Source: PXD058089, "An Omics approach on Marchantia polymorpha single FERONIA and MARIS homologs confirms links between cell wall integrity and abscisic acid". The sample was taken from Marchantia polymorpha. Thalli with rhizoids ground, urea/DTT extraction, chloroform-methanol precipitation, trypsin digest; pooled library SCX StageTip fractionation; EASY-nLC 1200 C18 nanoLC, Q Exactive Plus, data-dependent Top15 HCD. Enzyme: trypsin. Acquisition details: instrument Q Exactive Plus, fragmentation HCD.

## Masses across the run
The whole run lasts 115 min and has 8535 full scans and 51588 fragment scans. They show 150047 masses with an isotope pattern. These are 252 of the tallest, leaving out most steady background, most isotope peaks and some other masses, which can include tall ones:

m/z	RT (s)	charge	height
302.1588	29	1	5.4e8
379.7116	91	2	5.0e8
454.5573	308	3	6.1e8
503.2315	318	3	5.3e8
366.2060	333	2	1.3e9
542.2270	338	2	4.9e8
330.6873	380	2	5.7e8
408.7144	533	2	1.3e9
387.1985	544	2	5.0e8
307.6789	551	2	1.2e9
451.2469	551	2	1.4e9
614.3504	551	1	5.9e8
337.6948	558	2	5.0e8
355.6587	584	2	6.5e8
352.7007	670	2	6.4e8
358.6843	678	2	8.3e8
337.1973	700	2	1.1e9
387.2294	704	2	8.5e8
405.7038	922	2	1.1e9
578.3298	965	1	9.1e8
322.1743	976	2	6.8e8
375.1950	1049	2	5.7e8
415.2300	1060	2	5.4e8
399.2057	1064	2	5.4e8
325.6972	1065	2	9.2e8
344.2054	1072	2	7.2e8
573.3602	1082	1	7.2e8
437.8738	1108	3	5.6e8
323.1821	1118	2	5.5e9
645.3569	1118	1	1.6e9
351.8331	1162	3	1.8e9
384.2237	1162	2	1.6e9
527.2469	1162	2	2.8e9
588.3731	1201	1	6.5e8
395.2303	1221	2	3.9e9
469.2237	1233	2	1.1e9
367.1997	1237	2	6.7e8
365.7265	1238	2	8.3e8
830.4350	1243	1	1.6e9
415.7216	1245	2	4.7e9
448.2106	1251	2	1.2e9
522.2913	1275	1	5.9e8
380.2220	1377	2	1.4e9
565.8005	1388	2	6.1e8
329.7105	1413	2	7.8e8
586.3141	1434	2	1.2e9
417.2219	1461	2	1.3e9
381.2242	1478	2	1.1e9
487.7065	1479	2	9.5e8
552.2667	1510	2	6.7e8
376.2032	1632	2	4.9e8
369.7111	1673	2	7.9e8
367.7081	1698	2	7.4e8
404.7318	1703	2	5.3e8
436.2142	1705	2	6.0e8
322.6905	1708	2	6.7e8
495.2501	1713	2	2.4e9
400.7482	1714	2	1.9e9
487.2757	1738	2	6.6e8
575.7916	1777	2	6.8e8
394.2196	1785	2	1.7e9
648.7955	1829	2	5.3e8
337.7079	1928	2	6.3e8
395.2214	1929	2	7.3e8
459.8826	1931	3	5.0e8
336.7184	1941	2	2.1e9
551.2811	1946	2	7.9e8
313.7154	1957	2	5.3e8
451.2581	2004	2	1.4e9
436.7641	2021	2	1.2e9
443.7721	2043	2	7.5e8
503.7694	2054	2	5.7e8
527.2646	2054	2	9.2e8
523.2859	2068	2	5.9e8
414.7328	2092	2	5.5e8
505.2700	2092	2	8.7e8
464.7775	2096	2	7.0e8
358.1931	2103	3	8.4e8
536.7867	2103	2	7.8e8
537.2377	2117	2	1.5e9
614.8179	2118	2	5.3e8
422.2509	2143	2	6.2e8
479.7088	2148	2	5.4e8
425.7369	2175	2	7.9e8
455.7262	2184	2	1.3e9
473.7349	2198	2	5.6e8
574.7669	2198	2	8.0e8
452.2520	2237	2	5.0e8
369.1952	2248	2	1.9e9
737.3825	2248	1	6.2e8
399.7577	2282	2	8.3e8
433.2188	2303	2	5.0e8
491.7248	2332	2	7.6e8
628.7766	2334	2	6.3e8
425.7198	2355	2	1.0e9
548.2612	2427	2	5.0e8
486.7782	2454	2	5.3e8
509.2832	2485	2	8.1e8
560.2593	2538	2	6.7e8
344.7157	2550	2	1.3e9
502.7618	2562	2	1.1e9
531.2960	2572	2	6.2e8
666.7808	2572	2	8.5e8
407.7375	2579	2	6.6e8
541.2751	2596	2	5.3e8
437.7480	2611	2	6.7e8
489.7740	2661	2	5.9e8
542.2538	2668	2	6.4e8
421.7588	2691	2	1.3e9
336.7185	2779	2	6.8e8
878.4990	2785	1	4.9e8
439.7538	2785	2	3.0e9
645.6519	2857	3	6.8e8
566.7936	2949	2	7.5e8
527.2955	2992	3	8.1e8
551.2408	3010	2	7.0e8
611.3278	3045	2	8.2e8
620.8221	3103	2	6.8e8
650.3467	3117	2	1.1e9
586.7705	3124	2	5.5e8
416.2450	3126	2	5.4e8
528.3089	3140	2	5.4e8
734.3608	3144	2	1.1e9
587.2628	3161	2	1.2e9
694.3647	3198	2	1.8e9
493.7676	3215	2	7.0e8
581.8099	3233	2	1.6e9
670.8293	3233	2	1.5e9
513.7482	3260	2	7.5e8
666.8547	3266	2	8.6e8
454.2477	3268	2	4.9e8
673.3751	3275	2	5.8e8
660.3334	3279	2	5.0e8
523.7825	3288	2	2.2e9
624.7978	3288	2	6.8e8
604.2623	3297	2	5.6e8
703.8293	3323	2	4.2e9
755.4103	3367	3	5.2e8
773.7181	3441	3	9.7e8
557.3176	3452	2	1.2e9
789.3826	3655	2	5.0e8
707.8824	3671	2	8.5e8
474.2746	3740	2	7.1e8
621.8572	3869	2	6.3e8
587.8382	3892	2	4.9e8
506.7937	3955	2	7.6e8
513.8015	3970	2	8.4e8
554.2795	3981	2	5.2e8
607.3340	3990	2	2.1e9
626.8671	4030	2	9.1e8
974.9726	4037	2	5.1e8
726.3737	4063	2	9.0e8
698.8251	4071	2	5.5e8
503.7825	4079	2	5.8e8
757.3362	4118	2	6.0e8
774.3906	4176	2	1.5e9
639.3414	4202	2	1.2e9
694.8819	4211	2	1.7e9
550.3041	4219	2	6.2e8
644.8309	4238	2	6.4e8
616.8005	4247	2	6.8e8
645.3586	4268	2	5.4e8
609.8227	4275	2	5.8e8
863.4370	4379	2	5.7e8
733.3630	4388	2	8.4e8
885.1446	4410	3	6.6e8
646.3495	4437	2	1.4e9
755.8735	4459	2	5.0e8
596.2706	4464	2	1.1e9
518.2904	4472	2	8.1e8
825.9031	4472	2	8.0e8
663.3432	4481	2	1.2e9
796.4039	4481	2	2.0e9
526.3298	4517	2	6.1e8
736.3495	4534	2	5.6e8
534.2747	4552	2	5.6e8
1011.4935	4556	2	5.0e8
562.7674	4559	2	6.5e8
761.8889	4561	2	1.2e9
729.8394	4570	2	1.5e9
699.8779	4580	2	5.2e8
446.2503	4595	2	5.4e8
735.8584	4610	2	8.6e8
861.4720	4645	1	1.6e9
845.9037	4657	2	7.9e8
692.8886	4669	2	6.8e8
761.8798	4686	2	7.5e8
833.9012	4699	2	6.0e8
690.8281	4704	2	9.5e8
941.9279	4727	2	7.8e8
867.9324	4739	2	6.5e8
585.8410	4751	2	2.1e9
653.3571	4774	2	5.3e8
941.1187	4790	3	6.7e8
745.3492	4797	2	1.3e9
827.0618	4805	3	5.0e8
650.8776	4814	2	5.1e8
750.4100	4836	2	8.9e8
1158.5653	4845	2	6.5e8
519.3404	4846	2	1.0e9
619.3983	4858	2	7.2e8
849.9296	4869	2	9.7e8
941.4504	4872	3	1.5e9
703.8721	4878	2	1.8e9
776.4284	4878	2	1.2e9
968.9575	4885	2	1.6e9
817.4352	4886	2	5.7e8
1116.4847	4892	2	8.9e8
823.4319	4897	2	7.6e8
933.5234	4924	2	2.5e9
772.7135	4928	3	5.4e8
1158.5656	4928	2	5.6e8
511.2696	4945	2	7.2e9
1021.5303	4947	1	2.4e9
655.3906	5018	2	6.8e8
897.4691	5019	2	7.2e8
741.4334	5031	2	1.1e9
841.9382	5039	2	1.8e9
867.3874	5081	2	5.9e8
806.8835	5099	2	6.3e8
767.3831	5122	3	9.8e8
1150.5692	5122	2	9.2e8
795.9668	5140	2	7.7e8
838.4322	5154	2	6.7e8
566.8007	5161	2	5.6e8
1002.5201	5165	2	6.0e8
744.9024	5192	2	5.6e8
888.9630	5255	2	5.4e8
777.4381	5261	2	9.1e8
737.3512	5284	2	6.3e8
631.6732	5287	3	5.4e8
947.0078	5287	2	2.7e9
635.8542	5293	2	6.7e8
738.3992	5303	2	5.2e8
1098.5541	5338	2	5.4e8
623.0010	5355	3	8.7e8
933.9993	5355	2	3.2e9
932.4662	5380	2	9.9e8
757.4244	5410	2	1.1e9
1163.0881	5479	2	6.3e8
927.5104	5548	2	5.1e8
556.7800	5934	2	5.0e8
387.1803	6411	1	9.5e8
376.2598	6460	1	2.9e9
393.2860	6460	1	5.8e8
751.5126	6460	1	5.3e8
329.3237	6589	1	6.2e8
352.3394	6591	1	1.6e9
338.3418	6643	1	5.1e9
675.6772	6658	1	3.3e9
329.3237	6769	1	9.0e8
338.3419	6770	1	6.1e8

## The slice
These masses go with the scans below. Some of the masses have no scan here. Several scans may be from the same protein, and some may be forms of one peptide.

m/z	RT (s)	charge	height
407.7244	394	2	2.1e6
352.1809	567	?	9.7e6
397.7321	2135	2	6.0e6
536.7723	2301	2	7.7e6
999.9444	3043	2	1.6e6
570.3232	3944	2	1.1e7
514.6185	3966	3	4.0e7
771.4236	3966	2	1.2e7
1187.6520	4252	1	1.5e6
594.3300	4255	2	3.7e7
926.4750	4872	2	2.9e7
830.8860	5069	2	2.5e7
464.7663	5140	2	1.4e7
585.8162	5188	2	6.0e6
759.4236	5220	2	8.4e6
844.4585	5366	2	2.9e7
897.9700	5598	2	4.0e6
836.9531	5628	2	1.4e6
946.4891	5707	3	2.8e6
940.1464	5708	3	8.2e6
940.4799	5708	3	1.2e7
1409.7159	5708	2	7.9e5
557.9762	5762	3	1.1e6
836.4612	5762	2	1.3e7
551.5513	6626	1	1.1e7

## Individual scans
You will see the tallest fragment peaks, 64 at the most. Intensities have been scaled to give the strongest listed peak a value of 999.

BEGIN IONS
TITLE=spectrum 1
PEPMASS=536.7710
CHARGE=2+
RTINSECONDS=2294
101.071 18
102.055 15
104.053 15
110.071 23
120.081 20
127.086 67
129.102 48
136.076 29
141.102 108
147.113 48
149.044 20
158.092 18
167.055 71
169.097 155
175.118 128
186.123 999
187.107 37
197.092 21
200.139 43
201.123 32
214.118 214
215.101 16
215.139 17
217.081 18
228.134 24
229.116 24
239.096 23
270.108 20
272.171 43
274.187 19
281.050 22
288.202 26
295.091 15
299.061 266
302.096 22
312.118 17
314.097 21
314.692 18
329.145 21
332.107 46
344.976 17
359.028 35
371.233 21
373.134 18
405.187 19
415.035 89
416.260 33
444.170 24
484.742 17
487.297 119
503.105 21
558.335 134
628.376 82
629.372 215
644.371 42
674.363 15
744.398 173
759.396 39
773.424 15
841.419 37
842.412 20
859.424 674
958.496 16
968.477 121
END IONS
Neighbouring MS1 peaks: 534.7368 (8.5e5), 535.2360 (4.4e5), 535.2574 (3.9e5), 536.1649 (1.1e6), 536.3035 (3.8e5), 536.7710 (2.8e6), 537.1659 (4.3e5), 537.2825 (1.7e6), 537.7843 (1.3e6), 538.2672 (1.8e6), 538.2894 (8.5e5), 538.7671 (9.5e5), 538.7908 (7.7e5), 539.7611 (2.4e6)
Annotated peaks: 175.118 y1 +R, 288.202 y2 +L, 416.260 y3 +Q, 487.297 y4 +A, 558.335 y5 +A, 629.372 y6 +A, 744.398 y7 +D, 859.424 y8 +D, 958.496 y9 +V, 214.118 b2 +NV, 329.145 b3 +D, 444.170 b4 +D, 158.092 y1-NH3, 841.419 y8-H2O, 197.092 b2-NH3, 312.118 b3-NH3, 186.123 a2, 187.107 VD-CO internal, 215.101 VD internal, 302.096 DDA internal, 373.134 DDAA internal, 101.071 imm. Q
Best match: NVDDAAAQLR
Match confidence: 99%
Source protein: Tropinone reductase-like 3 (Mp_5g06500, A0AAF6BFL1)

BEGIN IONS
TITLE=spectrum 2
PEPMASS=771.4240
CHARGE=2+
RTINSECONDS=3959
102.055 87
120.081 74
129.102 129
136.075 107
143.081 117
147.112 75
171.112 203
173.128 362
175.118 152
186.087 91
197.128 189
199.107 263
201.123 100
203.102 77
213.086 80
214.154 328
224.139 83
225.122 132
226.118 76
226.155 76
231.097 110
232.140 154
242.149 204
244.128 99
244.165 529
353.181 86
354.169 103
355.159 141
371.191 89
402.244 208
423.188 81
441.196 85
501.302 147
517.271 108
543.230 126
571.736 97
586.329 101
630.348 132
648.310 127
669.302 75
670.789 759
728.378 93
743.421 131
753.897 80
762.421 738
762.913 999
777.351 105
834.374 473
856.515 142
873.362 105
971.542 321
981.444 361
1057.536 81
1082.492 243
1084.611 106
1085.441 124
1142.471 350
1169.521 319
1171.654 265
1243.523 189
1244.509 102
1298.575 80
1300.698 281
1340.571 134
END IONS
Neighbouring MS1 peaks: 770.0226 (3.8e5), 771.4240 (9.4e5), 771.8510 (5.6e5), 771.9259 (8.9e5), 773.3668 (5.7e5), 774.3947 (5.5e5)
Annotated peaks: 147.112 y1 +K, 244.165 y2 +P, 501.302 y4 +KE, 630.348 y5 +E, 743.421 y6 +I, 856.515 y7 +I, 971.542 y8 +D, 1171.654 y10 +SI, 586.329 y10²⁺, 1300.698 y11 +E, 242.149 b2 +QL, 371.191 b3 +E, 129.102 y1-H2O, 226.155 y2-H2O, 224.139 b2-H2O, 225.122 b2-NH3, 353.181 b3-H2O, 354.169 b3-NH3, 441.196 b4-NH3, 669.302 b6-NH3, 214.154 a2, 762.421 prec-H2O²⁺, 762.913 prec-NH3²⁺, 173.128 SI-CO internal, 201.123 SI internal, 102.055 imm. E
Best match: QLESIDIIEKEPK
Match confidence: 99%
Source protein: 40S ribosomal protein S19 (Mp_1g27380, A0AAF6AUU8)

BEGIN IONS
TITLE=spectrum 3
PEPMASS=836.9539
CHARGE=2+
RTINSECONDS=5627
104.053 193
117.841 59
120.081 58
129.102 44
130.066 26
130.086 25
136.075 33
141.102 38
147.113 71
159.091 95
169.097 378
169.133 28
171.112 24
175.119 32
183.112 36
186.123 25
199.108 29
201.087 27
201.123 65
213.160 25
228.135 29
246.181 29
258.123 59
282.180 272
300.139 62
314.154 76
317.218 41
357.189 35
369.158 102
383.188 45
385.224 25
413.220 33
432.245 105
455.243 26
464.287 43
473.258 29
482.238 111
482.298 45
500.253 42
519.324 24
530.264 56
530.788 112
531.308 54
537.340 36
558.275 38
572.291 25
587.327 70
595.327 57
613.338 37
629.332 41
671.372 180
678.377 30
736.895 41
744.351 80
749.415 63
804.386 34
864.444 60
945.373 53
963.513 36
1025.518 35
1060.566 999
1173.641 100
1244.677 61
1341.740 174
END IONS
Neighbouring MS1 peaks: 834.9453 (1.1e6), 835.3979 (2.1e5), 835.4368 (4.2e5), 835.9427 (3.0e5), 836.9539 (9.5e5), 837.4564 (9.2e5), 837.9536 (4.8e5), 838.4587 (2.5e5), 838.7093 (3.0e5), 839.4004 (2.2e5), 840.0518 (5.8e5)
Annotated peaks: 147.113 y1 +K, 246.181 y2 +V, 317.218 y3 +A, 432.245 y4 +N[Deamidated], 531.308 y5 +V, 678.377 y6 +F, 749.415 y7 +A, 864.444 y8 +D, 963.513 y9 +V, 1060.566 y10 +P, 530.788 y10²⁺, 1173.641 y11 +L, 587.327 y11²⁺, 1244.677 y12 +A, 1341.740 y13 +P, 671.372 y13²⁺, 736.895 y14²⁺ +M, 201.123 b2 +LS, 500.253 b5 +MPA, 613.338 b6 +L, 129.102 y1-H2O, 130.086 y1-NH3, 473.258 y9-H2O²⁺, 183.112 b2-H2O, 314.154 b3-H2O, 482.238 b5-H2O, 595.327 b6-H2O, 141.102 PA-CO internal, 169.097 PA internal, 171.112 AV internal, 282.180 PAL internal, 300.139 MPA internal, 413.220 MPAL internal, 530.264 PVDAF internal, 629.332 PVDAFV internal, 104.053 imm. M, 120.081 imm. F
Best match: LSMPALPVDAFVN[Deamidated]AVK
Match confidence: 99%
Source protein: Branched-chain-amino-acid aminotransferase (AXG93_3719s1140, A0A176VQ00)

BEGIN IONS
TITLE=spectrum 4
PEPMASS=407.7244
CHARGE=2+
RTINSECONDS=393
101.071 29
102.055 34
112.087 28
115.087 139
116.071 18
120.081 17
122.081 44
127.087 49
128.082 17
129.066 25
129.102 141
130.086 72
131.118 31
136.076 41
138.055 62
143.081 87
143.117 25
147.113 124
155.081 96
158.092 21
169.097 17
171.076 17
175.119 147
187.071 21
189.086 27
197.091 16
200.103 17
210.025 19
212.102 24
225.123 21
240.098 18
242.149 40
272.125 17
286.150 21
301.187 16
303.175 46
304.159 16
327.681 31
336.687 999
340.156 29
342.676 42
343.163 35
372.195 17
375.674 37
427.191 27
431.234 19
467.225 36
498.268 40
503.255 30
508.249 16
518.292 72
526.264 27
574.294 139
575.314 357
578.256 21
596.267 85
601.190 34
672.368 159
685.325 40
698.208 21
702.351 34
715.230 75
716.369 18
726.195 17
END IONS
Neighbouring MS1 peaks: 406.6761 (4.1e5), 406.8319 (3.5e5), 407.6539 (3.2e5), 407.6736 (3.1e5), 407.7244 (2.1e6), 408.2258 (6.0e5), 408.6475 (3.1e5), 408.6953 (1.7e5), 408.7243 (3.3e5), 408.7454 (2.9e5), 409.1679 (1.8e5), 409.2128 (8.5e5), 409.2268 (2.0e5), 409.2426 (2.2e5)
Annotated peaks: 147.113 y1 +K, 518.292 y6, 575.314 y7 +G, 672.368 y8 +P, 336.687 y8²⁺, 143.081 b2 +AA, 129.102 y1-H2O, 130.086 y1-NH3, 327.681 y8-H2O²⁺, 115.087 a2, 127.087 PG-CO internal, 155.081 PG internal, 169.097 AP internal, 212.102 PGG internal, 427.191 PGGTGG internal
Best match: AAPGGTGGVK
Match confidence: 75%
Source protein: Branched-chain-amino-acid aminotransferase (AXG93_3719s1140, A0A176VQ00), if the peptide is right

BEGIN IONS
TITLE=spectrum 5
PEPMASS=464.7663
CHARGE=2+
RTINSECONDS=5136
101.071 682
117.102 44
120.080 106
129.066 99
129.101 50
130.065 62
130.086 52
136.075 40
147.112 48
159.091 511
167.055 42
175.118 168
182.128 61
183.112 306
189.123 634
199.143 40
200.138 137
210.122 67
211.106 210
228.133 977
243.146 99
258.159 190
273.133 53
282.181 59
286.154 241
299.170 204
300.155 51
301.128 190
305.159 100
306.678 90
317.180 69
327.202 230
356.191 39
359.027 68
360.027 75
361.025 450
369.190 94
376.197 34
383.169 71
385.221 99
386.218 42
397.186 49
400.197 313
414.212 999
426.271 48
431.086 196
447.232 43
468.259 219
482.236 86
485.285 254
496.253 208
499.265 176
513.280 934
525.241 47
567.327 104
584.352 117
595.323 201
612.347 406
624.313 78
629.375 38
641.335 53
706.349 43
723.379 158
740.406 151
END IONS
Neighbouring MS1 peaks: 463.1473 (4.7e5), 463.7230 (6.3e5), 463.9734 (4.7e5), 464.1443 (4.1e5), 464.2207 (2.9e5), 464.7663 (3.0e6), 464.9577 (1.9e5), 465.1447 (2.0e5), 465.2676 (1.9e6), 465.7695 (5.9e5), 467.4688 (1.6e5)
Annotated peaks: 189.123 y2 +VA, 317.180 y3 +Q, 228.133 b2 +LN, 414.212 b3 +W, 513.280 b4 +V, 612.347 b5 +V, 740.406 b6 +Q, 299.170 y3-H2O, 300.155 y3-NH3, 210.122 b2-H2O, 211.106 b2-NH3, 397.186 b3-NH3, 496.253 b4-NH3, 595.323 b5-NH3, 723.379 b6-NH3, 200.138 a2, 386.218 a3, 485.285 a4, 584.352 a5, 199.143 VV internal, 258.159 WV-CO internal, 273.133 NW-CO internal, 286.154 WV internal, 301.128 NW internal, 327.202 VVQ internal, 385.221 WVV internal, 400.197 NWV internal, 426.271 VVQV internal, 499.265 NWVV internal, 101.071 imm. Q, 159.091 imm. W
Best match: LNWVVQVA
Match confidence: 98%
Source protein: Branched-chain-amino-acid aminotransferase (AXG93_3719s1140, A0A176VQ00)

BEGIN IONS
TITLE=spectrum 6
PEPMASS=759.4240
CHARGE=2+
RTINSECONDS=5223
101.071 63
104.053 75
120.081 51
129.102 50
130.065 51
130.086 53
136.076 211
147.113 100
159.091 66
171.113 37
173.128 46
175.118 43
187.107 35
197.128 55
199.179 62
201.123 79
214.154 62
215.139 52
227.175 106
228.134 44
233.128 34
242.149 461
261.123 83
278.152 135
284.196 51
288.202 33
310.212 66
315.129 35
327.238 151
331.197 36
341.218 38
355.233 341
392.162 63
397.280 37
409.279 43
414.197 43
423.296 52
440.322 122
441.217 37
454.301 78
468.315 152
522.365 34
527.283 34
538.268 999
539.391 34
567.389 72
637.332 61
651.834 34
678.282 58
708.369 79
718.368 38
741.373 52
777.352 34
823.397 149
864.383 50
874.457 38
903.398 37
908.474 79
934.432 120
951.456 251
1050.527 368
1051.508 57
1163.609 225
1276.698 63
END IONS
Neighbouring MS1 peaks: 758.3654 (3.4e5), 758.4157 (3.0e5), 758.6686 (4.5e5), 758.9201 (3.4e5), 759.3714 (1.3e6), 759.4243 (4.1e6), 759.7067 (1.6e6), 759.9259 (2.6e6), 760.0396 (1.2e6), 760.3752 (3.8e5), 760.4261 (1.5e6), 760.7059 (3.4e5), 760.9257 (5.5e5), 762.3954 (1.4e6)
Annotated peaks: 147.113 y1 +K, 278.152 y2 +M, 441.217 y3 +Y, 538.268 y4 +P, 637.332 y5 +V, 708.369 y6 +A, 823.397 y7 +D, 951.456 y8 +Q, 1050.527 y9 +V, 1163.609 y10 +L, 1276.698 y11 +L, 242.149 b3 +AGI, 355.233 b4 +L, 468.315 b5 +L, 567.389 b6 +V, 129.102 y1-H2O, 130.086 y1-NH3, 261.123 y2-NH3, 934.432 y8-NH3, 101.071 a2, 214.154 a3, 327.238 a4, 440.322 a5, 539.391 a6, 171.113 GI internal, 197.128 VP internal, 199.179 IL-CO internal, 227.175 IL internal, 228.134 VQ internal, 284.196 GIL internal, 315.129 QDA internal, 341.218 LVQ internal, 392.162 PYM internal, 397.280 GILL internal, 414.197 VQDA internal, 454.301 LLVQ internal, 104.053 imm. M, 136.076 imm. Y
Best match: AGILLVQDAVPYMK
Match confidence: 99%
Source protein: Tropinone reductase-like 3 (Mp_5g06500, A0AAF6BFL1)

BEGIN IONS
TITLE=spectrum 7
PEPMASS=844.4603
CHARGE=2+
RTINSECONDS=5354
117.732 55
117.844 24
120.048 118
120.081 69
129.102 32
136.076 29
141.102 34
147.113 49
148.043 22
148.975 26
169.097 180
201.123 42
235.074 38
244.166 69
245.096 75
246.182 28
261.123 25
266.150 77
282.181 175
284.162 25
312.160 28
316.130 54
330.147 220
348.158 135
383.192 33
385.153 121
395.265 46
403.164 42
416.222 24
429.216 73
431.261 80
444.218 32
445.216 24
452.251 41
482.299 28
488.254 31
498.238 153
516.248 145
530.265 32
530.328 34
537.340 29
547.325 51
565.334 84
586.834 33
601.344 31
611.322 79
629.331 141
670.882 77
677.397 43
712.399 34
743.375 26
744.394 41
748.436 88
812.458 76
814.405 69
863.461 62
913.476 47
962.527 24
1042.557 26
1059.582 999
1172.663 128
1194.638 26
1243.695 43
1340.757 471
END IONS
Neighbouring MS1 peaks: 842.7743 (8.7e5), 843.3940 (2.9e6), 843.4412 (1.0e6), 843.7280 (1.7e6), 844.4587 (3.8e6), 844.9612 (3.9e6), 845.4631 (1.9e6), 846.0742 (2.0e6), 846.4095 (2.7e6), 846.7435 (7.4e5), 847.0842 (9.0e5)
Relative to scan 3, this peptide measures about 15.01 Da heavier. Shared peaks include that scan's b2, y1 and y2. Moved by the same mass, divided by the ion's charge: that scan's y14²⁺ to 744.394.
Annotated peaks: 147.113 y1 +K, 246.182 y2 +V, 431.261 y4 +NA, 530.328 y5 +V, 677.397 y6 +F, 748.436 y7 +A, 863.461 y8 +D, 962.527 y9 +V, 1059.582 y10 +P, 1172.663 y11 +L, 586.834 y11²⁺, 1243.695 y12 +A, 1340.757 y13 +P, 670.882 y13²⁺, 744.394 y14²⁺ +M[Oxidation], 201.123 b2 +LS, 348.158 b3 +M[Oxidation], 445.216 b4 +P, 516.248 b5 +A, 629.331 b6 +L, 129.102 y1-H2O, 1042.557 y10-NH3, 712.399 y14-CH4SO²⁺, 284.162 b3-CH4SO, 330.147 b3-H2O, 452.251 b5-CH4SO, 498.238 b5-H2O, 565.334 b6-CH4SO, 611.322 b6-H2O, 488.254 a5, 812.458 prec-CH4SO²⁺, 141.102 PA-CO internal, 169.097 PA internal, 235.074 SM[Oxidation] internal, 245.096 M[Oxidation]P internal, 282.181 PAL internal, 316.130 M[Oxidation]PA internal, 383.192 PVDA internal, 403.164 SM[Oxidation]PA internal, 429.216 M[Oxidation]PAL internal, 120.081 imm. F
Best match: LSM[Oxidation]PALPVDAFVNAVK
Match confidence: 99%
Source protein: Branched-chain-amino-acid aminotransferase (AXG93_3719s1140, A0A176VQ00)

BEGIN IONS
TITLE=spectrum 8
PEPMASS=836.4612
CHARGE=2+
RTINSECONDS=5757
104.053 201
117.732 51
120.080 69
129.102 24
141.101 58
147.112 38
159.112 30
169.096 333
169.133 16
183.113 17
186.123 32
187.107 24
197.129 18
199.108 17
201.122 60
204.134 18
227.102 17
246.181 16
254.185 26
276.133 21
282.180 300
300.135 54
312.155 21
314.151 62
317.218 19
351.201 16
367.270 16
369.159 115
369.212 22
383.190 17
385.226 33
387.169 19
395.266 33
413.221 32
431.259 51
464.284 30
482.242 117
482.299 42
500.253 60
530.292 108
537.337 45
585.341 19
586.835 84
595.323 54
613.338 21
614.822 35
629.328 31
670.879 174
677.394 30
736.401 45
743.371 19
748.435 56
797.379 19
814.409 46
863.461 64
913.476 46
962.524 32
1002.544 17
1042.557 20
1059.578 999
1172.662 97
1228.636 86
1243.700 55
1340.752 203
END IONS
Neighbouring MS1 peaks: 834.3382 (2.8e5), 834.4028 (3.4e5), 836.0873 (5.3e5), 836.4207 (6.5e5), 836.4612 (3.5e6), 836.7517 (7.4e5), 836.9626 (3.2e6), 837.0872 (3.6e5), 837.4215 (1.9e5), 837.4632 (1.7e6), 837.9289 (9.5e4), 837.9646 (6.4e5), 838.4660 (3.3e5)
Against scan 3, this peptide measures about 0.99 Da lighter. Shared peaks include that scan's b2, b5, b6, y1, y2 and y3. Shifted by that mass: scan 3's y4 to 431.259, y6 to 677.394, y7 to 748.435, y8 to 863.461, y9 to 962.524.
Annotated peaks: 147.112 y1 +K, 246.181 y2 +V, 317.218 y3 +A, 431.259 y4 +N, 677.394 y6 +FV, 748.435 y7 +A, 863.461 y8 +D, 962.524 y9 +V, 1059.578 y10 +P, 530.292 y10²⁺, 1172.662 y11 +L, 586.835 y11²⁺, 1243.700 y12 +A, 1340.752 y13 +P, 670.879 y13²⁺, 736.401 y14²⁺ +M, 201.122 b2 +LS, 500.253 b5 +MPA, 613.338 b6 +L, 129.102 y1-H2O, 1042.557 y10-NH3, 183.113 b2-H2O, 314.151 b3-H2O, 482.242 b5-H2O, 595.323 b6-H2O, 585.341 a6, 141.101 PA-CO internal, 169.096 PA internal, 169.133 PV-CO internal, 197.129 PV internal, 282.180 PAL internal, 300.135 MPA internal, 312.155 PVD internal, 383.190 PVDA internal, 387.169 SMPA internal, 413.221 MPAL internal, 629.328 PVDAFV internal, 104.053 imm. M, 120.080 imm. F
Best match: LSMPALPVDAFVNAVK
Match confidence: 99%
Source protein: Branched-chain-amino-acid aminotransferase (AXG93_3719s1140, A0A176VQ00)

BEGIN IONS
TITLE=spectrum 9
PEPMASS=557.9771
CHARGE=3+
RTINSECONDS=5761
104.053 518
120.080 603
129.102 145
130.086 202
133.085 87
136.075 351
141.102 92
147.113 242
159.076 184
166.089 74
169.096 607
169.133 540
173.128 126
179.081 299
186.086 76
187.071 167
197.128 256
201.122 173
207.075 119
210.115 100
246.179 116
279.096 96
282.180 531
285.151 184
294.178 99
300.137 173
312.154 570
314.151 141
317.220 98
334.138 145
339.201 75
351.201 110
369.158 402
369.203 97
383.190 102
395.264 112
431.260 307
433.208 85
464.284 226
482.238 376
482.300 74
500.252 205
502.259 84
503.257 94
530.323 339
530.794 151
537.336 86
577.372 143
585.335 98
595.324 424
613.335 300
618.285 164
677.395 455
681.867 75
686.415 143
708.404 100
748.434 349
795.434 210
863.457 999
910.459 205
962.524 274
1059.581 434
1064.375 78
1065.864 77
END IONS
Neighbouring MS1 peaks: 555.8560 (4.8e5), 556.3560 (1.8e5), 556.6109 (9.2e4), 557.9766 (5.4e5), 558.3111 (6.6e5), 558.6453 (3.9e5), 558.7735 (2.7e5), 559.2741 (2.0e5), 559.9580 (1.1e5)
The same neutral mass as scan 8, at another charge and at about the same time. Shared peaks include scan 8's y2, y3, y4, y6, y7, y8, y9 and y10.
Annotated peaks: 147.113 y1 +K, 246.179 y2 +V, 317.220 y3 +A, 431.260 y4 +N, 530.323 y5 +V, 677.395 y6 +F, 339.201 y6²⁺, 748.434 y7 +A, 863.457 y8 +D, 962.524 y9 +V, 1059.581 y10 +P, 201.122 b2 +LS, 500.252 b5 +MPA, 613.335 b6 +L, 129.102 y1-H2O, 130.086 y1-NH3, 314.151 b3-H2O, 482.238 b5-H2O, 595.324 b6-H2O, 173.128 a2, 141.102 PA-CO internal, 159.076 DA-CO internal, 169.096 PA internal, 169.133 PV-CO internal, 186.086 NA internal, 187.071 DA internal, 197.128 PV internal, 282.180 PAL internal, 300.137 MPA internal, 312.154 PVD internal, 334.138 DAF internal, 383.190 PVDA internal, 433.208 VDAF internal, 104.053 imm. M, 120.080 imm. F
Best match: LSMPALPVDAFVNAVK
Match confidence: 99%
Source protein: Branched-chain-amino-acid aminotransferase (AXG93_3719s1140, A0A176VQ00)

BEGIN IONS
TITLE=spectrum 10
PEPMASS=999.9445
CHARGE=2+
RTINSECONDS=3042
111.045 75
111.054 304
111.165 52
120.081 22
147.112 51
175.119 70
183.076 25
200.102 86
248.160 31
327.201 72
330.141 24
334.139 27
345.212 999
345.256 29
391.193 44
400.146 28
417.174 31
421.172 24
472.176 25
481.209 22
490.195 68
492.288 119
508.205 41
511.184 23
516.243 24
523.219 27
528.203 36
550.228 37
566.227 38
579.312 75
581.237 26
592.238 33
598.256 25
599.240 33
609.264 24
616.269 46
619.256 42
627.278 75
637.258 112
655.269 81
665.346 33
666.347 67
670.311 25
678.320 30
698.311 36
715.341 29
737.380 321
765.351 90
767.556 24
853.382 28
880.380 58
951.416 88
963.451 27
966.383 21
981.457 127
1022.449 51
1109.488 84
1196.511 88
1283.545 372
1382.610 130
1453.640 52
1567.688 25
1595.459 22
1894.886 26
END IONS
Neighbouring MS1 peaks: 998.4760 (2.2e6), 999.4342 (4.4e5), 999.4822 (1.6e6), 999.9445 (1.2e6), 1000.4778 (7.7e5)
Annotated peaks: 175.119 y1 +R, 391.193 y3 +SE, 678.320 y5 +WT, 765.351 y6 +S, 880.380 y7 +D, 951.416 y8 +A, 1022.449 y9 +A, 1109.488 y10 +S, 1196.511 y11 +S, 1283.545 y12 +S, 1382.610 y13 +V, 1453.640 y14 +A, 1567.688 y15 +N, 200.102 b2 +AQ, 616.269 b7, 715.341 b8 +V, 183.076 b2-NH3, 528.203 b6-NH3, 598.256 b7-H2O, 599.240 b7-NH3, 698.311 b8-NH3, 330.141 GSNA internal, 490.195 DSWT internal
Best match: AQSGSNAVSSSAADSWTSER via the M+1 peak
Match confidence: 99%
Source protein: BZIP domain-containing protein (Mp_1g12700, A0AAF6APG6)

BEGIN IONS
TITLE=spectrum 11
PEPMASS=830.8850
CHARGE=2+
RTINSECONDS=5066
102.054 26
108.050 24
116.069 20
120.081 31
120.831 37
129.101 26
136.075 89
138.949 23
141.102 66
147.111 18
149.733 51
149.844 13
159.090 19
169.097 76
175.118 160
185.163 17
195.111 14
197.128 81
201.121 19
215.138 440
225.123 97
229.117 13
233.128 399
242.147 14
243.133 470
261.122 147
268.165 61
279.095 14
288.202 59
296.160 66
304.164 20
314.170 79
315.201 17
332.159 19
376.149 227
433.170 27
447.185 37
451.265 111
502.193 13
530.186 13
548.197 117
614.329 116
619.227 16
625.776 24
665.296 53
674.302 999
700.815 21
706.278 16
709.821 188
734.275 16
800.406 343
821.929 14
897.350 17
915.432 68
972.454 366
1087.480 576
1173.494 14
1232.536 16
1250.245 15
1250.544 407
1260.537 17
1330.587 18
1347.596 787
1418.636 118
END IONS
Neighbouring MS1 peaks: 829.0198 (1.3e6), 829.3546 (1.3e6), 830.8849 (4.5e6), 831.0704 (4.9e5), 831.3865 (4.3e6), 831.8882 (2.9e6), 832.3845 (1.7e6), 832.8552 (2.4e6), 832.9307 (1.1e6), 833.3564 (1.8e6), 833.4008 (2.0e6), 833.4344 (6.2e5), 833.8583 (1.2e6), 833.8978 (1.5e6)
Annotated peaks: 175.118 y1 +R, 288.202 y2 +I, 451.265 y3 +Y, 614.329 y4 +Y, 800.406 y5 +W, 915.432 y6 +D, 972.454 y7 +G, 1087.480 y8 +D, 1250.544 y9 +Y, 625.776 y9²⁺, 1347.596 y10 +P, 674.302 y10²⁺, 1418.636 y11 +A, 709.821 y11²⁺, 243.133 b2 +EL, 314.170 b3 +A, 1232.536 y9-H2O, 665.296 y10-H2O²⁺, 700.815 y11-H2O²⁺, 225.123 b2-H2O, 296.160 b3-H2O, 102.054 a1, 215.138 a2, 141.102 AP-CO internal, 169.097 AP internal, 233.128 PY-CO internal, 261.122 PY internal, 279.095 YD internal, 332.159 APY internal, 376.149 PYD internal, 433.170 PYDG internal, 447.185 APYD internal, 548.197 PYDGD internal, 734.275 PYDGDW internal, 136.075 imm. Y, 159.090 imm. W
Best match: ELAPYDGDWYYIR
Match confidence: 99%
Source protein: 40S ribosomal protein S19 (Mp_1g27380, A0AAF6AUU8)

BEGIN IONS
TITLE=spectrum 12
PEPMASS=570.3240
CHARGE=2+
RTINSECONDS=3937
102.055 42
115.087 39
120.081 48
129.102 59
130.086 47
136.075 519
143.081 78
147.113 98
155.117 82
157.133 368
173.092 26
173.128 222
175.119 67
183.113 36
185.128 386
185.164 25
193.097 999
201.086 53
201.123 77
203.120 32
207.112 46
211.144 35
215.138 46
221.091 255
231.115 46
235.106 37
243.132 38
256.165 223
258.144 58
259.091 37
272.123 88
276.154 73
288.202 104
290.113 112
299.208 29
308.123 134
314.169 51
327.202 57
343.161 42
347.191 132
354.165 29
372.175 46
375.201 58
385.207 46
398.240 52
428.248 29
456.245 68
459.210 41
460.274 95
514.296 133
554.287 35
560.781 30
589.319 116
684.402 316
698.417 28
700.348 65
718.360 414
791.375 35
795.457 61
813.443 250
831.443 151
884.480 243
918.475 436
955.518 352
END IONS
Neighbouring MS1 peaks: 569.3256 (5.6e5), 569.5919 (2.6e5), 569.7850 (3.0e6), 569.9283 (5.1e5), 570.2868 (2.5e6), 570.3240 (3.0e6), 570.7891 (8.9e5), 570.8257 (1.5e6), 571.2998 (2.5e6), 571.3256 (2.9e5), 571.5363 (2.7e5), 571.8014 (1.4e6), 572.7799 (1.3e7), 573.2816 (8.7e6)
Annotated peaks: 175.119 y1 +R, 288.202 y2 +I, 514.296 y4 +PE, 684.402 y6 +LG, 813.443 y7 +E, 884.480 y8 +A, 955.518 y9 +A, 185.128 b2 +AL, 256.165 b3 +A, 327.202 b4 +A, 456.245 b5 +E, 554.287 y5-NH3, 157.133 a2, 299.208 a4, 428.248 a5, 272.123 AAE internal, 314.169 AEL internal, 385.207 LAAE internal, 102.055 imm. E
Best match: ALAAELGPEIR
Match confidence: 99%
Source protein: Tropinone reductase-like 3 (Mp_5g06500, A0AAF6BFL1)
Likely also present: GYSIEELAEK [z=2] - 147.113 y1, 221.091 b2, 276.154 y2, 308.123 b3, 347.191 y3, 460.274 y4, 589.319 y5, 718.360 y6, 831.443 y7, 918.475 y8

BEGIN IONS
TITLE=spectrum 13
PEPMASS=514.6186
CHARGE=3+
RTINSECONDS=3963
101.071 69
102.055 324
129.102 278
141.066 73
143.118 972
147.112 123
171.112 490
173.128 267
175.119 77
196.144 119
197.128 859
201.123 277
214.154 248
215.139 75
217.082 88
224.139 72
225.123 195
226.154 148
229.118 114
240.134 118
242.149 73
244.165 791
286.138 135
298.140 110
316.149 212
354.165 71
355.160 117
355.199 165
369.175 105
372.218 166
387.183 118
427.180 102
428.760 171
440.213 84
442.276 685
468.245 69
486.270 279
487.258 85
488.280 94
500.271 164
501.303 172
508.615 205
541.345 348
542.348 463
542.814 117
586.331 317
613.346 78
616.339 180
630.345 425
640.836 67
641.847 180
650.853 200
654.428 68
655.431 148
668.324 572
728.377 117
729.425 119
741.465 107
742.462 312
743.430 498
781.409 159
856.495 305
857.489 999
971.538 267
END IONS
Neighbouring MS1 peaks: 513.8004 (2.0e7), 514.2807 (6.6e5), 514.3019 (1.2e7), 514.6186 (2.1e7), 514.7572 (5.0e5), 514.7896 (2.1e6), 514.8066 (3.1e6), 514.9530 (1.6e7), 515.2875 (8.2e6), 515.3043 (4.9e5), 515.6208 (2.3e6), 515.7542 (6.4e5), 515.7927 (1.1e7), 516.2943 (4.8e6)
Same neutral mass as scan 2, in a different charge state and at about the same time. Recurring here: that scan's b2, y1, y2, y4, y5, y6, y8 and y10²⁺.
Annotated peaks: 147.112 y1 +K, 244.165 y2 +P, 501.303 y4 +KE, 630.345 y5 +E, 743.430 y6 +I, 372.218 y6²⁺, 428.760 y7²⁺ +I, 971.538 y8 +D, 486.270 y8²⁺, 542.814 y9²⁺ +I, 586.331 y10²⁺ +S, 650.853 y11²⁺ +E, 242.149 b2 +QL, 129.102 y1-H2O, 226.154 y2-H2O, 355.199 y3-H2O, 641.847 y11-H2O²⁺, 224.139 b2-H2O, 225.123 b2-NH3, 354.165 b3-NH3, 440.213 b4-H2O, 668.324 b6-H2O, 781.409 b7-H2O, 640.836 b11-H2O²⁺, 101.071 a1, 214.154 a2, 508.615 prec-H2O³⁺, 298.140 SID-H2O internal, 316.149 SID internal, 500.271 IEKE internal, 102.055 imm. E
Best match: QLESIDIIEKEPK
Match confidence: 99%
Source protein: 40S ribosomal protein S19 (Mp_1g27380, A0AAF6AUU8)
Likely also present: AVDSLVPIGR [z=2] - 171.112 b2, 175.119 y1, 286.138 b3, 442.276 y4, 541.345 y5, 654.428 y6

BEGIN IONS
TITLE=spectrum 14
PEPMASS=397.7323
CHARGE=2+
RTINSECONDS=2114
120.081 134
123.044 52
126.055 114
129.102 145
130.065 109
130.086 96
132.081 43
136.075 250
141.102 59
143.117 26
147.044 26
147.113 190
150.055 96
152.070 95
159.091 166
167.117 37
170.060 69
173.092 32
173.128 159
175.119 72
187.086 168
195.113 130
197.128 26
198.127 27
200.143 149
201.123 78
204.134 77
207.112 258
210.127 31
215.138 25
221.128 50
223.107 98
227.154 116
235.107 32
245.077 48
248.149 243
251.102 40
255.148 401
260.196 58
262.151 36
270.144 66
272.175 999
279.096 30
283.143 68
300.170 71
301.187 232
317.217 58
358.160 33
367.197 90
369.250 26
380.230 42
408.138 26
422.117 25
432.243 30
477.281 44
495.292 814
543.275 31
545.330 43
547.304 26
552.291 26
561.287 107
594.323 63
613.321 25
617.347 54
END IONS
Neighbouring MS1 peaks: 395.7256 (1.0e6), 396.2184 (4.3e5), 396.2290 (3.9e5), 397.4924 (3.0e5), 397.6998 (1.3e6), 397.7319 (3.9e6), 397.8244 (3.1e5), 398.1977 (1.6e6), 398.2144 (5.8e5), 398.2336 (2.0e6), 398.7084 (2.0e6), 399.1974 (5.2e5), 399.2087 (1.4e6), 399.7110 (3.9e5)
Annotated peaks: 147.113 y1 +K, 204.134 y2 +G, 301.187 y3 +P, 495.292 y5 +PP, 248.149 y5²⁺, 300.170 b2 +WI, 129.102 y1-H2O, 130.086 y1-NH3, 380.230 y4-H2O, 272.175 a2, 167.117 PP-CO internal, 195.113 PP internal, 159.091 imm. W
Best match: WIPPPGK
Match confidence: 90%
Source protein: Branched-chain-amino-acid aminotransferase (AXG93_3719s1140, A0A176VQ00)

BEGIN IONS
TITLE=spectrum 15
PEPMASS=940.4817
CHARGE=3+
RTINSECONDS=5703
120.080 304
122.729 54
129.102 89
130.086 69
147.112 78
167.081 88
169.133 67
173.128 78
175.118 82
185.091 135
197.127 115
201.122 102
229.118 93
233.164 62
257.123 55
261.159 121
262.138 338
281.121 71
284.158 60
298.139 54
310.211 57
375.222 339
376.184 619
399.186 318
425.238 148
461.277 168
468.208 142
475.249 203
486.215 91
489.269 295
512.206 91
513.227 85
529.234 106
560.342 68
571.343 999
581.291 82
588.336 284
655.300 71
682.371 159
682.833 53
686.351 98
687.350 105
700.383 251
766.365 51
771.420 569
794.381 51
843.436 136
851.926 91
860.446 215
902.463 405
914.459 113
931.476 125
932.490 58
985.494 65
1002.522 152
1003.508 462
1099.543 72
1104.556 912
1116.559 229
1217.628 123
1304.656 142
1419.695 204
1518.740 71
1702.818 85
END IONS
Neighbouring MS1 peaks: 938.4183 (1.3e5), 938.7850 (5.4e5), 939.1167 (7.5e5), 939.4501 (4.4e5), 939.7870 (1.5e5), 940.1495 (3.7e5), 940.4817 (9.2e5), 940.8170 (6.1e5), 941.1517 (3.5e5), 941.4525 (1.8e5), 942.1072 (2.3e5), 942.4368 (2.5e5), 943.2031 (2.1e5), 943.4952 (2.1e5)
Annotated peaks: 147.112 y1 +K, 262.138 y2 +D, 375.222 y3 +L, 571.343 y5 +PV, 700.383 y6 +E, 771.420 y7 +A, 902.463 y8 +M, 1003.508 y9 +T, 1104.556 y10 +T, 1217.628 y11 +I, 1419.695 y13 +DS, 851.926 y16²⁺ +PSV, 229.118 b2 +LD, 376.184 b3 +F, 489.269 b4 +L, 588.336 b5 +V, 860.446 b8 +SNA, 931.476 b9 +A, 1002.522 b10 +A, 1116.559 b11 +N, 129.102 y1-H2O, 130.086 y1-NH3, 682.371 y6-H2O, 914.459 b9-NH3, 985.494 b10-NH3, 1099.543 b11-NH3, 201.122 a2, 461.277 a4, 560.342 a5, 167.081 PS-H2O internal, 169.133 PV-CO internal, 185.091 PS internal, 197.127 PV internal, 233.164 FL-CO internal, 257.123 NAA internal, 261.159 FL internal, 284.158 PSV internal, 298.139 AEP internal, 310.211 PVL internal, 399.186 PSVD internal, 425.238 PVLD internal, 475.249 DFLV internal, 486.215 PSVDS internal, 120.080 imm. F
Best match: LDFLVSNAAANPSVDSITTMAEPVLDK via the M+1 peak
Match confidence: 99%
Source protein: Tropinone reductase-like 3 (Mp_5g06500, A0AAF6BFL1)

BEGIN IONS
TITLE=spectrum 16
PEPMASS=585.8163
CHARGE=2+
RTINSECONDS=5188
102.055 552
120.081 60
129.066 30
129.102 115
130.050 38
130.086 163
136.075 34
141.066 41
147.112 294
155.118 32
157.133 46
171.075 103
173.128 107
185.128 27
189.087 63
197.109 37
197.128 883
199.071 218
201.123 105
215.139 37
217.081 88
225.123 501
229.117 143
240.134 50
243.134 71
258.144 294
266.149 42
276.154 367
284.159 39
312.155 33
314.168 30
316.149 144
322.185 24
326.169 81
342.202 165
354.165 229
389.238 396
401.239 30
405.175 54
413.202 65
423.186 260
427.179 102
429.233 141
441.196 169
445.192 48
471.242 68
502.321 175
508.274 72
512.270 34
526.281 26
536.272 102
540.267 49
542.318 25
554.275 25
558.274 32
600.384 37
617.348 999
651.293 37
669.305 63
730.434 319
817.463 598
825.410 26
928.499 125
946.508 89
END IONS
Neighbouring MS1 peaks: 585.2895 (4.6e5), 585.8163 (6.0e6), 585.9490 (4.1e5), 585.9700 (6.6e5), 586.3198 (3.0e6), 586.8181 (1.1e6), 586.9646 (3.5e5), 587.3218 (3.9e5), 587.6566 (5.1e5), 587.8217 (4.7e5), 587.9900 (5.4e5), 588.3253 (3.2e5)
Annotated peaks: 147.112 y1 +K, 276.154 y2 +E, 389.238 y3 +I, 502.321 y4 +I, 617.348 y5 +D, 730.434 y6 +I, 817.463 y7 +S, 946.508 y8 +E, 225.123 b2 +[Gln->pyro-Glu]-QL, 354.165 b3 +E, 441.196 b4 +S, 554.275 b5 +I, 669.305 b6 +D, 129.102 y1-H2O, 130.086 y1-NH3, 258.144 y2-H2O, 928.499 y8-H2O, 423.186 b4-H2O, 536.272 b5-H2O, 651.293 b6-H2O, 197.128 a2, 326.169 a3, 413.202 a4, 173.128 SI-CO internal, 189.087 ES-CO internal, 199.071 ES-H2O internal, 201.123 SI internal, 215.139 LE-CO internal, 217.081 ES internal, 229.117 ID internal, 243.134 LE internal, 316.149 SID internal, 342.202 IDI internal, 429.233 SIDI internal, 445.192 ESID internal, 471.242 DIIE internal, 102.055 imm. E
Best match: [Gln->pyro-Glu]-QLESIDIIEK
Match confidence: 99%
Source protein: 40S ribosomal protein S19 (Mp_1g27380, A0AAF6AUU8)

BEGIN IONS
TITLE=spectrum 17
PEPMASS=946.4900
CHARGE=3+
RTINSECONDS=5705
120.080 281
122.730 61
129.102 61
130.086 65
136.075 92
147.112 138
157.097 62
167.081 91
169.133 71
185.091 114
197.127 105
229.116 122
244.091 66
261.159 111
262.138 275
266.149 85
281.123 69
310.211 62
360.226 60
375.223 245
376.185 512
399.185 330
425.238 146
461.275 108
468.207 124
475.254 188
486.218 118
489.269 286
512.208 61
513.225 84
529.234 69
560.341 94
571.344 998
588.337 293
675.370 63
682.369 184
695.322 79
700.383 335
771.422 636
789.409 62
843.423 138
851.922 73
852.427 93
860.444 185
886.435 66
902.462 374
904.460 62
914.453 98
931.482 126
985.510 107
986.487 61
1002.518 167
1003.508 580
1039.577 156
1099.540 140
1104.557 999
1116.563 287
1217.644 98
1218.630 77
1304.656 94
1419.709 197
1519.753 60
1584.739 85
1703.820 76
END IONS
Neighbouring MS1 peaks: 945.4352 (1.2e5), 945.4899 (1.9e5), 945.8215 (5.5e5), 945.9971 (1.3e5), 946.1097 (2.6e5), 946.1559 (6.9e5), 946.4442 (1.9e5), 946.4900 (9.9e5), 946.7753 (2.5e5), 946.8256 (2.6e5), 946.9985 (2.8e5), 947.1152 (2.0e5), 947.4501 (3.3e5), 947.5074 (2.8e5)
Annotated peaks: 147.112 y1 +K, 262.138 y2 +D, 375.223 y3 +L, 571.344 y5 +PV, 700.383 y6 +E, 771.422 y7 +A, 902.462 y8 +M, 1003.508 y9 +T, 1104.557 y10 +T, 1217.644 y11 +I, 1304.656 y12 +S, 1419.709 y13 +D, 229.116 b2 +LD, 376.185 b3 +F, 489.269 b4 +L, 588.337 b5 +V, 675.370 b6 +S, 789.409 b7 +N, 860.444 b8 +A, 931.482 b9 +A, 1002.518 b10 +A, 1116.563 b11 +N, 129.102 y1-H2O, 130.086 y1-NH3, 682.369 y6-H2O, 986.487 y9-NH3, 843.423 b8-NH3, 914.453 b9-NH3, 1099.540 b11-NH3, 461.275 a4, 560.341 a5, 169.133 PV-CO internal, 197.127 PV internal, 261.159 FL internal, 310.211 PVL internal, 360.226 FLV internal, 425.238 PVLD internal, 475.254 DFLV internal, 120.080 imm. F
Best match: LDFLVSNAAANP[Oxidation]SVDSITTMAEPVLDK via the M+3 peak
Match confidence: 90%
Source protein: Tropinone reductase-like 3 (Mp_5g06500, A0AAF6BFL1)

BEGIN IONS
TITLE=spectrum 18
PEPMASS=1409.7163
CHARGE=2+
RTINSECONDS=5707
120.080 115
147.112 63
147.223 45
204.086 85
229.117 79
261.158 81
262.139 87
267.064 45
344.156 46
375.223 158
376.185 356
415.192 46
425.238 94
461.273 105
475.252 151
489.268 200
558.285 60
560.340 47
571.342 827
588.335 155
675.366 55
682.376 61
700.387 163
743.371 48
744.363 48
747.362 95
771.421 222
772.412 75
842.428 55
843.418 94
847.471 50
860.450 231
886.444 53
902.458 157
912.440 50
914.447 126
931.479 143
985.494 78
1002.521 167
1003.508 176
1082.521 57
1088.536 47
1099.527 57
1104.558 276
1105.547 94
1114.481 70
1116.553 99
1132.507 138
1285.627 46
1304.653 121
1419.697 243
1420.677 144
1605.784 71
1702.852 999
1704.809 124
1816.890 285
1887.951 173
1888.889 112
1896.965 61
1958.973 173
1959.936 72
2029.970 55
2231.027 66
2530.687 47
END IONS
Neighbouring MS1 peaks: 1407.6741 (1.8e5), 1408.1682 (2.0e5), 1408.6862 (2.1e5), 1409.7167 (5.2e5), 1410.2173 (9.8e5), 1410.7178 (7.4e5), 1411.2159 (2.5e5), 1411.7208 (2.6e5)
Annotated peaks: 147.112 y1 +K, 262.139 y2 +D, 375.223 y3 +L, 571.342 y5 +PV, 700.387 y6 +E, 771.421 y7 +A, 902.458 y8 +M, 1003.508 y9 +T, 1104.558 y10 +T, 1419.697 y13 +DSI, 1605.784 y15 +SV, 1702.852 y16 +P, 1816.890 y17 +N, 1887.951 y18 +A, 1958.973 y19 +A, 229.117 b2 +LD, 376.185 b3 +F, 489.268 b4 +L, 588.335 b5 +V, 675.366 b6 +S, 860.450 b8 +NA, 931.479 b9 +A, 1002.521 b10 +A, 1116.553 b11 +N, 682.376 y6-H2O, 842.428 b8-H2O, 843.418 b8-NH3, 914.447 b9-NH3, 985.494 b10-NH3, 1099.527 b11-NH3, 2029.970 b20-H2O, 2231.027 b22-NH3, 461.273 a4, 560.340 a5, 261.158 FL internal, 344.156 SNAA internal, 425.238 PVLD internal, 475.252 DFLV internal, 120.080 imm. F
Best match: LDFLVSNAAANPSVDSITTMAEPVLDK
Match confidence: 99%
Source protein: Tropinone reductase-like 3 (Mp_5g06500, A0AAF6BFL1)

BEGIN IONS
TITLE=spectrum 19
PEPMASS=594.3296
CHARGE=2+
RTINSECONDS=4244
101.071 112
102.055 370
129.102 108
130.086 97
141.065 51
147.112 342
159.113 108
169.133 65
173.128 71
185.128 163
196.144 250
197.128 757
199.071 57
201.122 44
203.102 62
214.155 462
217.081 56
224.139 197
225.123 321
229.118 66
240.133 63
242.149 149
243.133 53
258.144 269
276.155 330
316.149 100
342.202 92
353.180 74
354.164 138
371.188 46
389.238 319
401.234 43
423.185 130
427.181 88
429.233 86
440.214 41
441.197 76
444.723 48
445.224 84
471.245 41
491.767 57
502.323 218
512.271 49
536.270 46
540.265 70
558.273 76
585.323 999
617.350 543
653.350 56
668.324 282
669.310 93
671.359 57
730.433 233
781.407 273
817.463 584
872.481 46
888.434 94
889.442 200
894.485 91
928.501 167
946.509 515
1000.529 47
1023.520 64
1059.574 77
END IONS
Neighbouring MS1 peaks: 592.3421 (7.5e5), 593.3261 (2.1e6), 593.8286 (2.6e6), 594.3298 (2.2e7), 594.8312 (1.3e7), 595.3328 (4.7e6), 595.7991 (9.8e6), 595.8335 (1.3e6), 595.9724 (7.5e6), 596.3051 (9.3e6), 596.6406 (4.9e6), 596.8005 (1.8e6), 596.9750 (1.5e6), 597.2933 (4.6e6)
Against scan 16, the neutral mass is about 17.03 Da heavier. Shared peaks include scan 16's y1, y2, y3, y4, y5, y6, y7 and y8. Moved by the same mass: that scan's b2 to 242.149, b3 to 371.188.
Annotated peaks: 147.112 y1 +K, 276.155 y2 +E, 389.238 y3 +I, 502.323 y4 +I, 617.350 y5 +D, 730.433 y6 +I, 817.463 y7 +S, 946.509 y8 +E, 242.149 b2 +QL, 371.188 b3 +E, 129.102 y1-H2O, 130.086 y1-NH3, 258.144 y2-H2O, 928.501 y8-H2O, 224.139 b2-H2O, 225.123 b2-NH3, 353.180 b3-H2O, 354.164 b3-NH3, 440.214 b4-H2O, 441.197 b4-NH3, 668.324 b6-H2O, 669.310 b6-NH3, 781.407 b7-H2O, 894.485 b8-H2O, 101.071 a1, 214.155 a2, 585.323 prec-H2O²⁺, 173.128 SI-CO internal, 199.071 ES-H2O internal, 201.122 SI internal, 217.081 ES internal, 229.118 ID internal, 243.133 LE internal, 316.149 SID internal, 342.202 IDI internal, 429.233 SIDI internal, 471.245 DIIE internal, 102.055 imm. E
Best match: QLESIDIIEK
Match confidence: 99%
Source protein: 40S ribosomal protein S19 (Mp_1g27380, A0AAF6AUU8)

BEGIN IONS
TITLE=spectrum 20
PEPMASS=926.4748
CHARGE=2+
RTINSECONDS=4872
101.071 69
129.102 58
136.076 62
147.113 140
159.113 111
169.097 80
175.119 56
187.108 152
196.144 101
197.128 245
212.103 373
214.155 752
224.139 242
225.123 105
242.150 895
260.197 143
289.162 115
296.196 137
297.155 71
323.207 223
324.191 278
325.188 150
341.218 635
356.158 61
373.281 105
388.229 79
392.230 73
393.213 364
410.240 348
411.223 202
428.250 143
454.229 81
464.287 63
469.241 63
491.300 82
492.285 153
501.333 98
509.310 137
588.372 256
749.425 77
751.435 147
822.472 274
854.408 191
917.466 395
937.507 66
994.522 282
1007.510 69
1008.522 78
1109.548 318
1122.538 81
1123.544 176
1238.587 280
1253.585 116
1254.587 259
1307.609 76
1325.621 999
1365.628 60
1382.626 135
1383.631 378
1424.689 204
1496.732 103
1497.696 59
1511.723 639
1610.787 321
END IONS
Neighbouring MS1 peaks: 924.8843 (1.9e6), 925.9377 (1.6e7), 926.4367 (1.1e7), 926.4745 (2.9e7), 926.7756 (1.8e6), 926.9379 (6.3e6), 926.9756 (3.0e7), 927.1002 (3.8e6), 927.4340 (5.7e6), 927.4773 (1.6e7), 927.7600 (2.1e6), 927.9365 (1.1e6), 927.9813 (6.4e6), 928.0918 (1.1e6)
Annotated peaks: 147.113 y1 +K, 260.197 y2 +L, 373.281 y3 +L, 588.372 y5 +SQ, 751.435 y6 +Y, 822.472 y7 +A, 937.507 y8 +D, 994.522 y9 +G, 1109.548 y10 +D, 1238.587 y11 +E, 1325.621 y12 +S, 1424.689 y13 +V, 1511.723 y14 +S, 1610.787 y15 +V, 242.150 b2 +QL, 341.218 b3 +V, 428.250 b4 +S, 129.102 y1-H2O, 1307.609 y12-H2O, 224.139 b2-H2O, 225.123 b2-NH3, 323.207 b3-H2O, 324.191 b3-NH3, 410.240 b4-H2O, 411.223 b4-NH3, 509.310 b5-H2O, 101.071 a1, 214.155 a2, 917.466 prec-H2O²⁺, 159.113 VS-CO internal, 169.097 VS-H2O internal, 187.108 VS internal, 136.076 imm. Y
Best match: QLVSVSEDGDAYSQLLK
Match confidence: 99%
Source protein: Uncharacterized protein (Mp_6g20290, A0AAF6BU45)
Likely also present: GSPNIEMDEETFLVNR [z=2] - 175.119 y1, 289.162 y2, 356.158 b4, 388.229 y3, 469.241 b5, 749.425 y6, 1007.510 y8, 1122.538 y9, 1253.585 y10, 1382.626 y11

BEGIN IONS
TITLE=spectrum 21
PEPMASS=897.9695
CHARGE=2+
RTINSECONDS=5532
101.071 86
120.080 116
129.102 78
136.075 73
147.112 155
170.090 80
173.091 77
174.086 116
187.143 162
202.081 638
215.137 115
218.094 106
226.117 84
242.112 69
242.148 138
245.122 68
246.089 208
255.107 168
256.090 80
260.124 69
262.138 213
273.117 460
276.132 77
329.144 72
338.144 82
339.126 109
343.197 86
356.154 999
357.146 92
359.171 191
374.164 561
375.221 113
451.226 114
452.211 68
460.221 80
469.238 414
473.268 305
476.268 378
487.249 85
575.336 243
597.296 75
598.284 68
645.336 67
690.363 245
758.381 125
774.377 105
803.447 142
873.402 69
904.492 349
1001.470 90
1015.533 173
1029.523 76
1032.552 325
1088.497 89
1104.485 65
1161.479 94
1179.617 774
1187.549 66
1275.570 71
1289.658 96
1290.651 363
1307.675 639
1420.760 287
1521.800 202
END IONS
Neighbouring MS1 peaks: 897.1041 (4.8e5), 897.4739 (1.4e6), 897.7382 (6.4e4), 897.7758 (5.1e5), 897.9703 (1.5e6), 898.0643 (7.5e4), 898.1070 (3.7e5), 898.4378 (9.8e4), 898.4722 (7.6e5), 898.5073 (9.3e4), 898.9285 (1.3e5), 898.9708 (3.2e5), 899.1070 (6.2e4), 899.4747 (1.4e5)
Annotated peaks: no assignments
Best match: unassigned
Part of the spectrum fits: NSATIQFQTLDVTLDK [z=2] - 147.112 y1, 202.081 b2, 262.138 y2, 273.117 b3, 374.164 b4, 375.221 y3, 476.268 y4, 487.249 b5, 575.336 y5, 690.363 y6, 803.447 y7, 1032.552 y9, 1420.760 y12

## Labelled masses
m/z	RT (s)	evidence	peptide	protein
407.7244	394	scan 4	AAPGGTGGVK (uncertain)	Branched-chain-amino-acid aminotransferase (A0A176VQ00), if the peptide is right
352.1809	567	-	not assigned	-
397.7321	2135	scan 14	WIPPPGK	Branched-chain-amino-acid aminotransferase (A0A176VQ00)
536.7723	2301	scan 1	NVDDAAAQLR	Tropinone reductase-like 3 (A0AAF6BFL1)
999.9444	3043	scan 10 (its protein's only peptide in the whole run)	AQSGSNAVSSSAADSWTSER via the M+1 peak	BZIP domain-containing protein (A0AAF6APG6) (rests on one peptide)
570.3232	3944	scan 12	ALAAELGPEIR	Tropinone reductase-like 3 (A0AAF6BFL1)
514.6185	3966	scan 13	QLESIDIIEKEPK	40S ribosomal protein S19 (A0AAF6AUU8)
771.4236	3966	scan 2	QLESIDIIEKEPK	40S ribosomal protein S19 (A0AAF6AUU8)
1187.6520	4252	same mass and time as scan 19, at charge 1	QLESIDIIEK	40S ribosomal protein S19 (A0AAF6AUU8)
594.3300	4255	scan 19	QLESIDIIEK	40S ribosomal protein S19 (A0AAF6AUU8)
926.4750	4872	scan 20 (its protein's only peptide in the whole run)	QLVSVSEDGDAYSQLLK	Uncharacterized protein (A0AAF6BU45) (rests on one peptide)
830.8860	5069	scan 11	ELAPYDGDWYYIR	40S ribosomal protein S19 (A0AAF6AUU8)
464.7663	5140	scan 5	LNWVVQVA	Branched-chain-amino-acid aminotransferase (A0A176VQ00)
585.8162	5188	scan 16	[Gln->pyro-Glu]-QLESIDIIEK	40S ribosomal protein S19 (A0AAF6AUU8)
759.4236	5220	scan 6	AGILLVQDAVPYMK	Tropinone reductase-like 3 (A0AAF6BFL1)
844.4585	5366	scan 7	LSM[Oxidation]PALPVDAFVNAVK	Branched-chain-amino-acid aminotransferase (A0A176VQ00)
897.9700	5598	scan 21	not assigned	-
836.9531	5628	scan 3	LSMPALPVDAFVN[Deamidated]AVK	Branched-chain-amino-acid aminotransferase (A0A176VQ00)
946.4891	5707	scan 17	LDFLVSNAAANP[Oxidation]SVDSITTMAEPVLDK via the M+3 peak	Tropinone reductase-like 3 (A0AAF6BFL1)
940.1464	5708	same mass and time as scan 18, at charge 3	LDFLVSNAAANPSVDSITTMAEPVLDK	Tropinone reductase-like 3 (A0AAF6BFL1)
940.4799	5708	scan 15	LDFLVSNAAANPSVDSITTMAEPVLDK via the M+1 peak	Tropinone reductase-like 3 (A0AAF6BFL1)
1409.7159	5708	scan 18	LDFLVSNAAANPSVDSITTMAEPVLDK	Tropinone reductase-like 3 (A0AAF6BFL1)
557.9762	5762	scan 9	LSMPALPVDAFVNAVK	Branched-chain-amino-acid aminotransferase (A0A176VQ00)
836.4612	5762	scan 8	LSMPALPVDAFVNAVK	Branched-chain-amino-acid aminotransferase (A0A176VQ00)
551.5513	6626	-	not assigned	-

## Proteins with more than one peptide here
- Scans 1, 6, 12, 15, 17 and 18: 4 peptides of Tropinone reductase-like 3 (Mp_5g06500, A0AAF6BFL1). These scans cover residues 48-57, 90-116, 124-137 and 174-184 of its 256 residues.
- Scans 2, 11, 13, 16 and 19: 3 peptides of 40S ribosomal protein S19 (Mp_1g27380, A0AAF6AUU8). These scans cover residues 46-58 and 108-120 of its 145 residues.
- Scans 3, 5, 7, 8, 9 and 14: 3 peptides of Branched-chain-amino-acid aminotransferase (AXG93_3719s1140, A0A176VQ00). These scans cover residues 189-204, 213-219 and 430-437 of its 437 residues. Scan 4 may belong here too.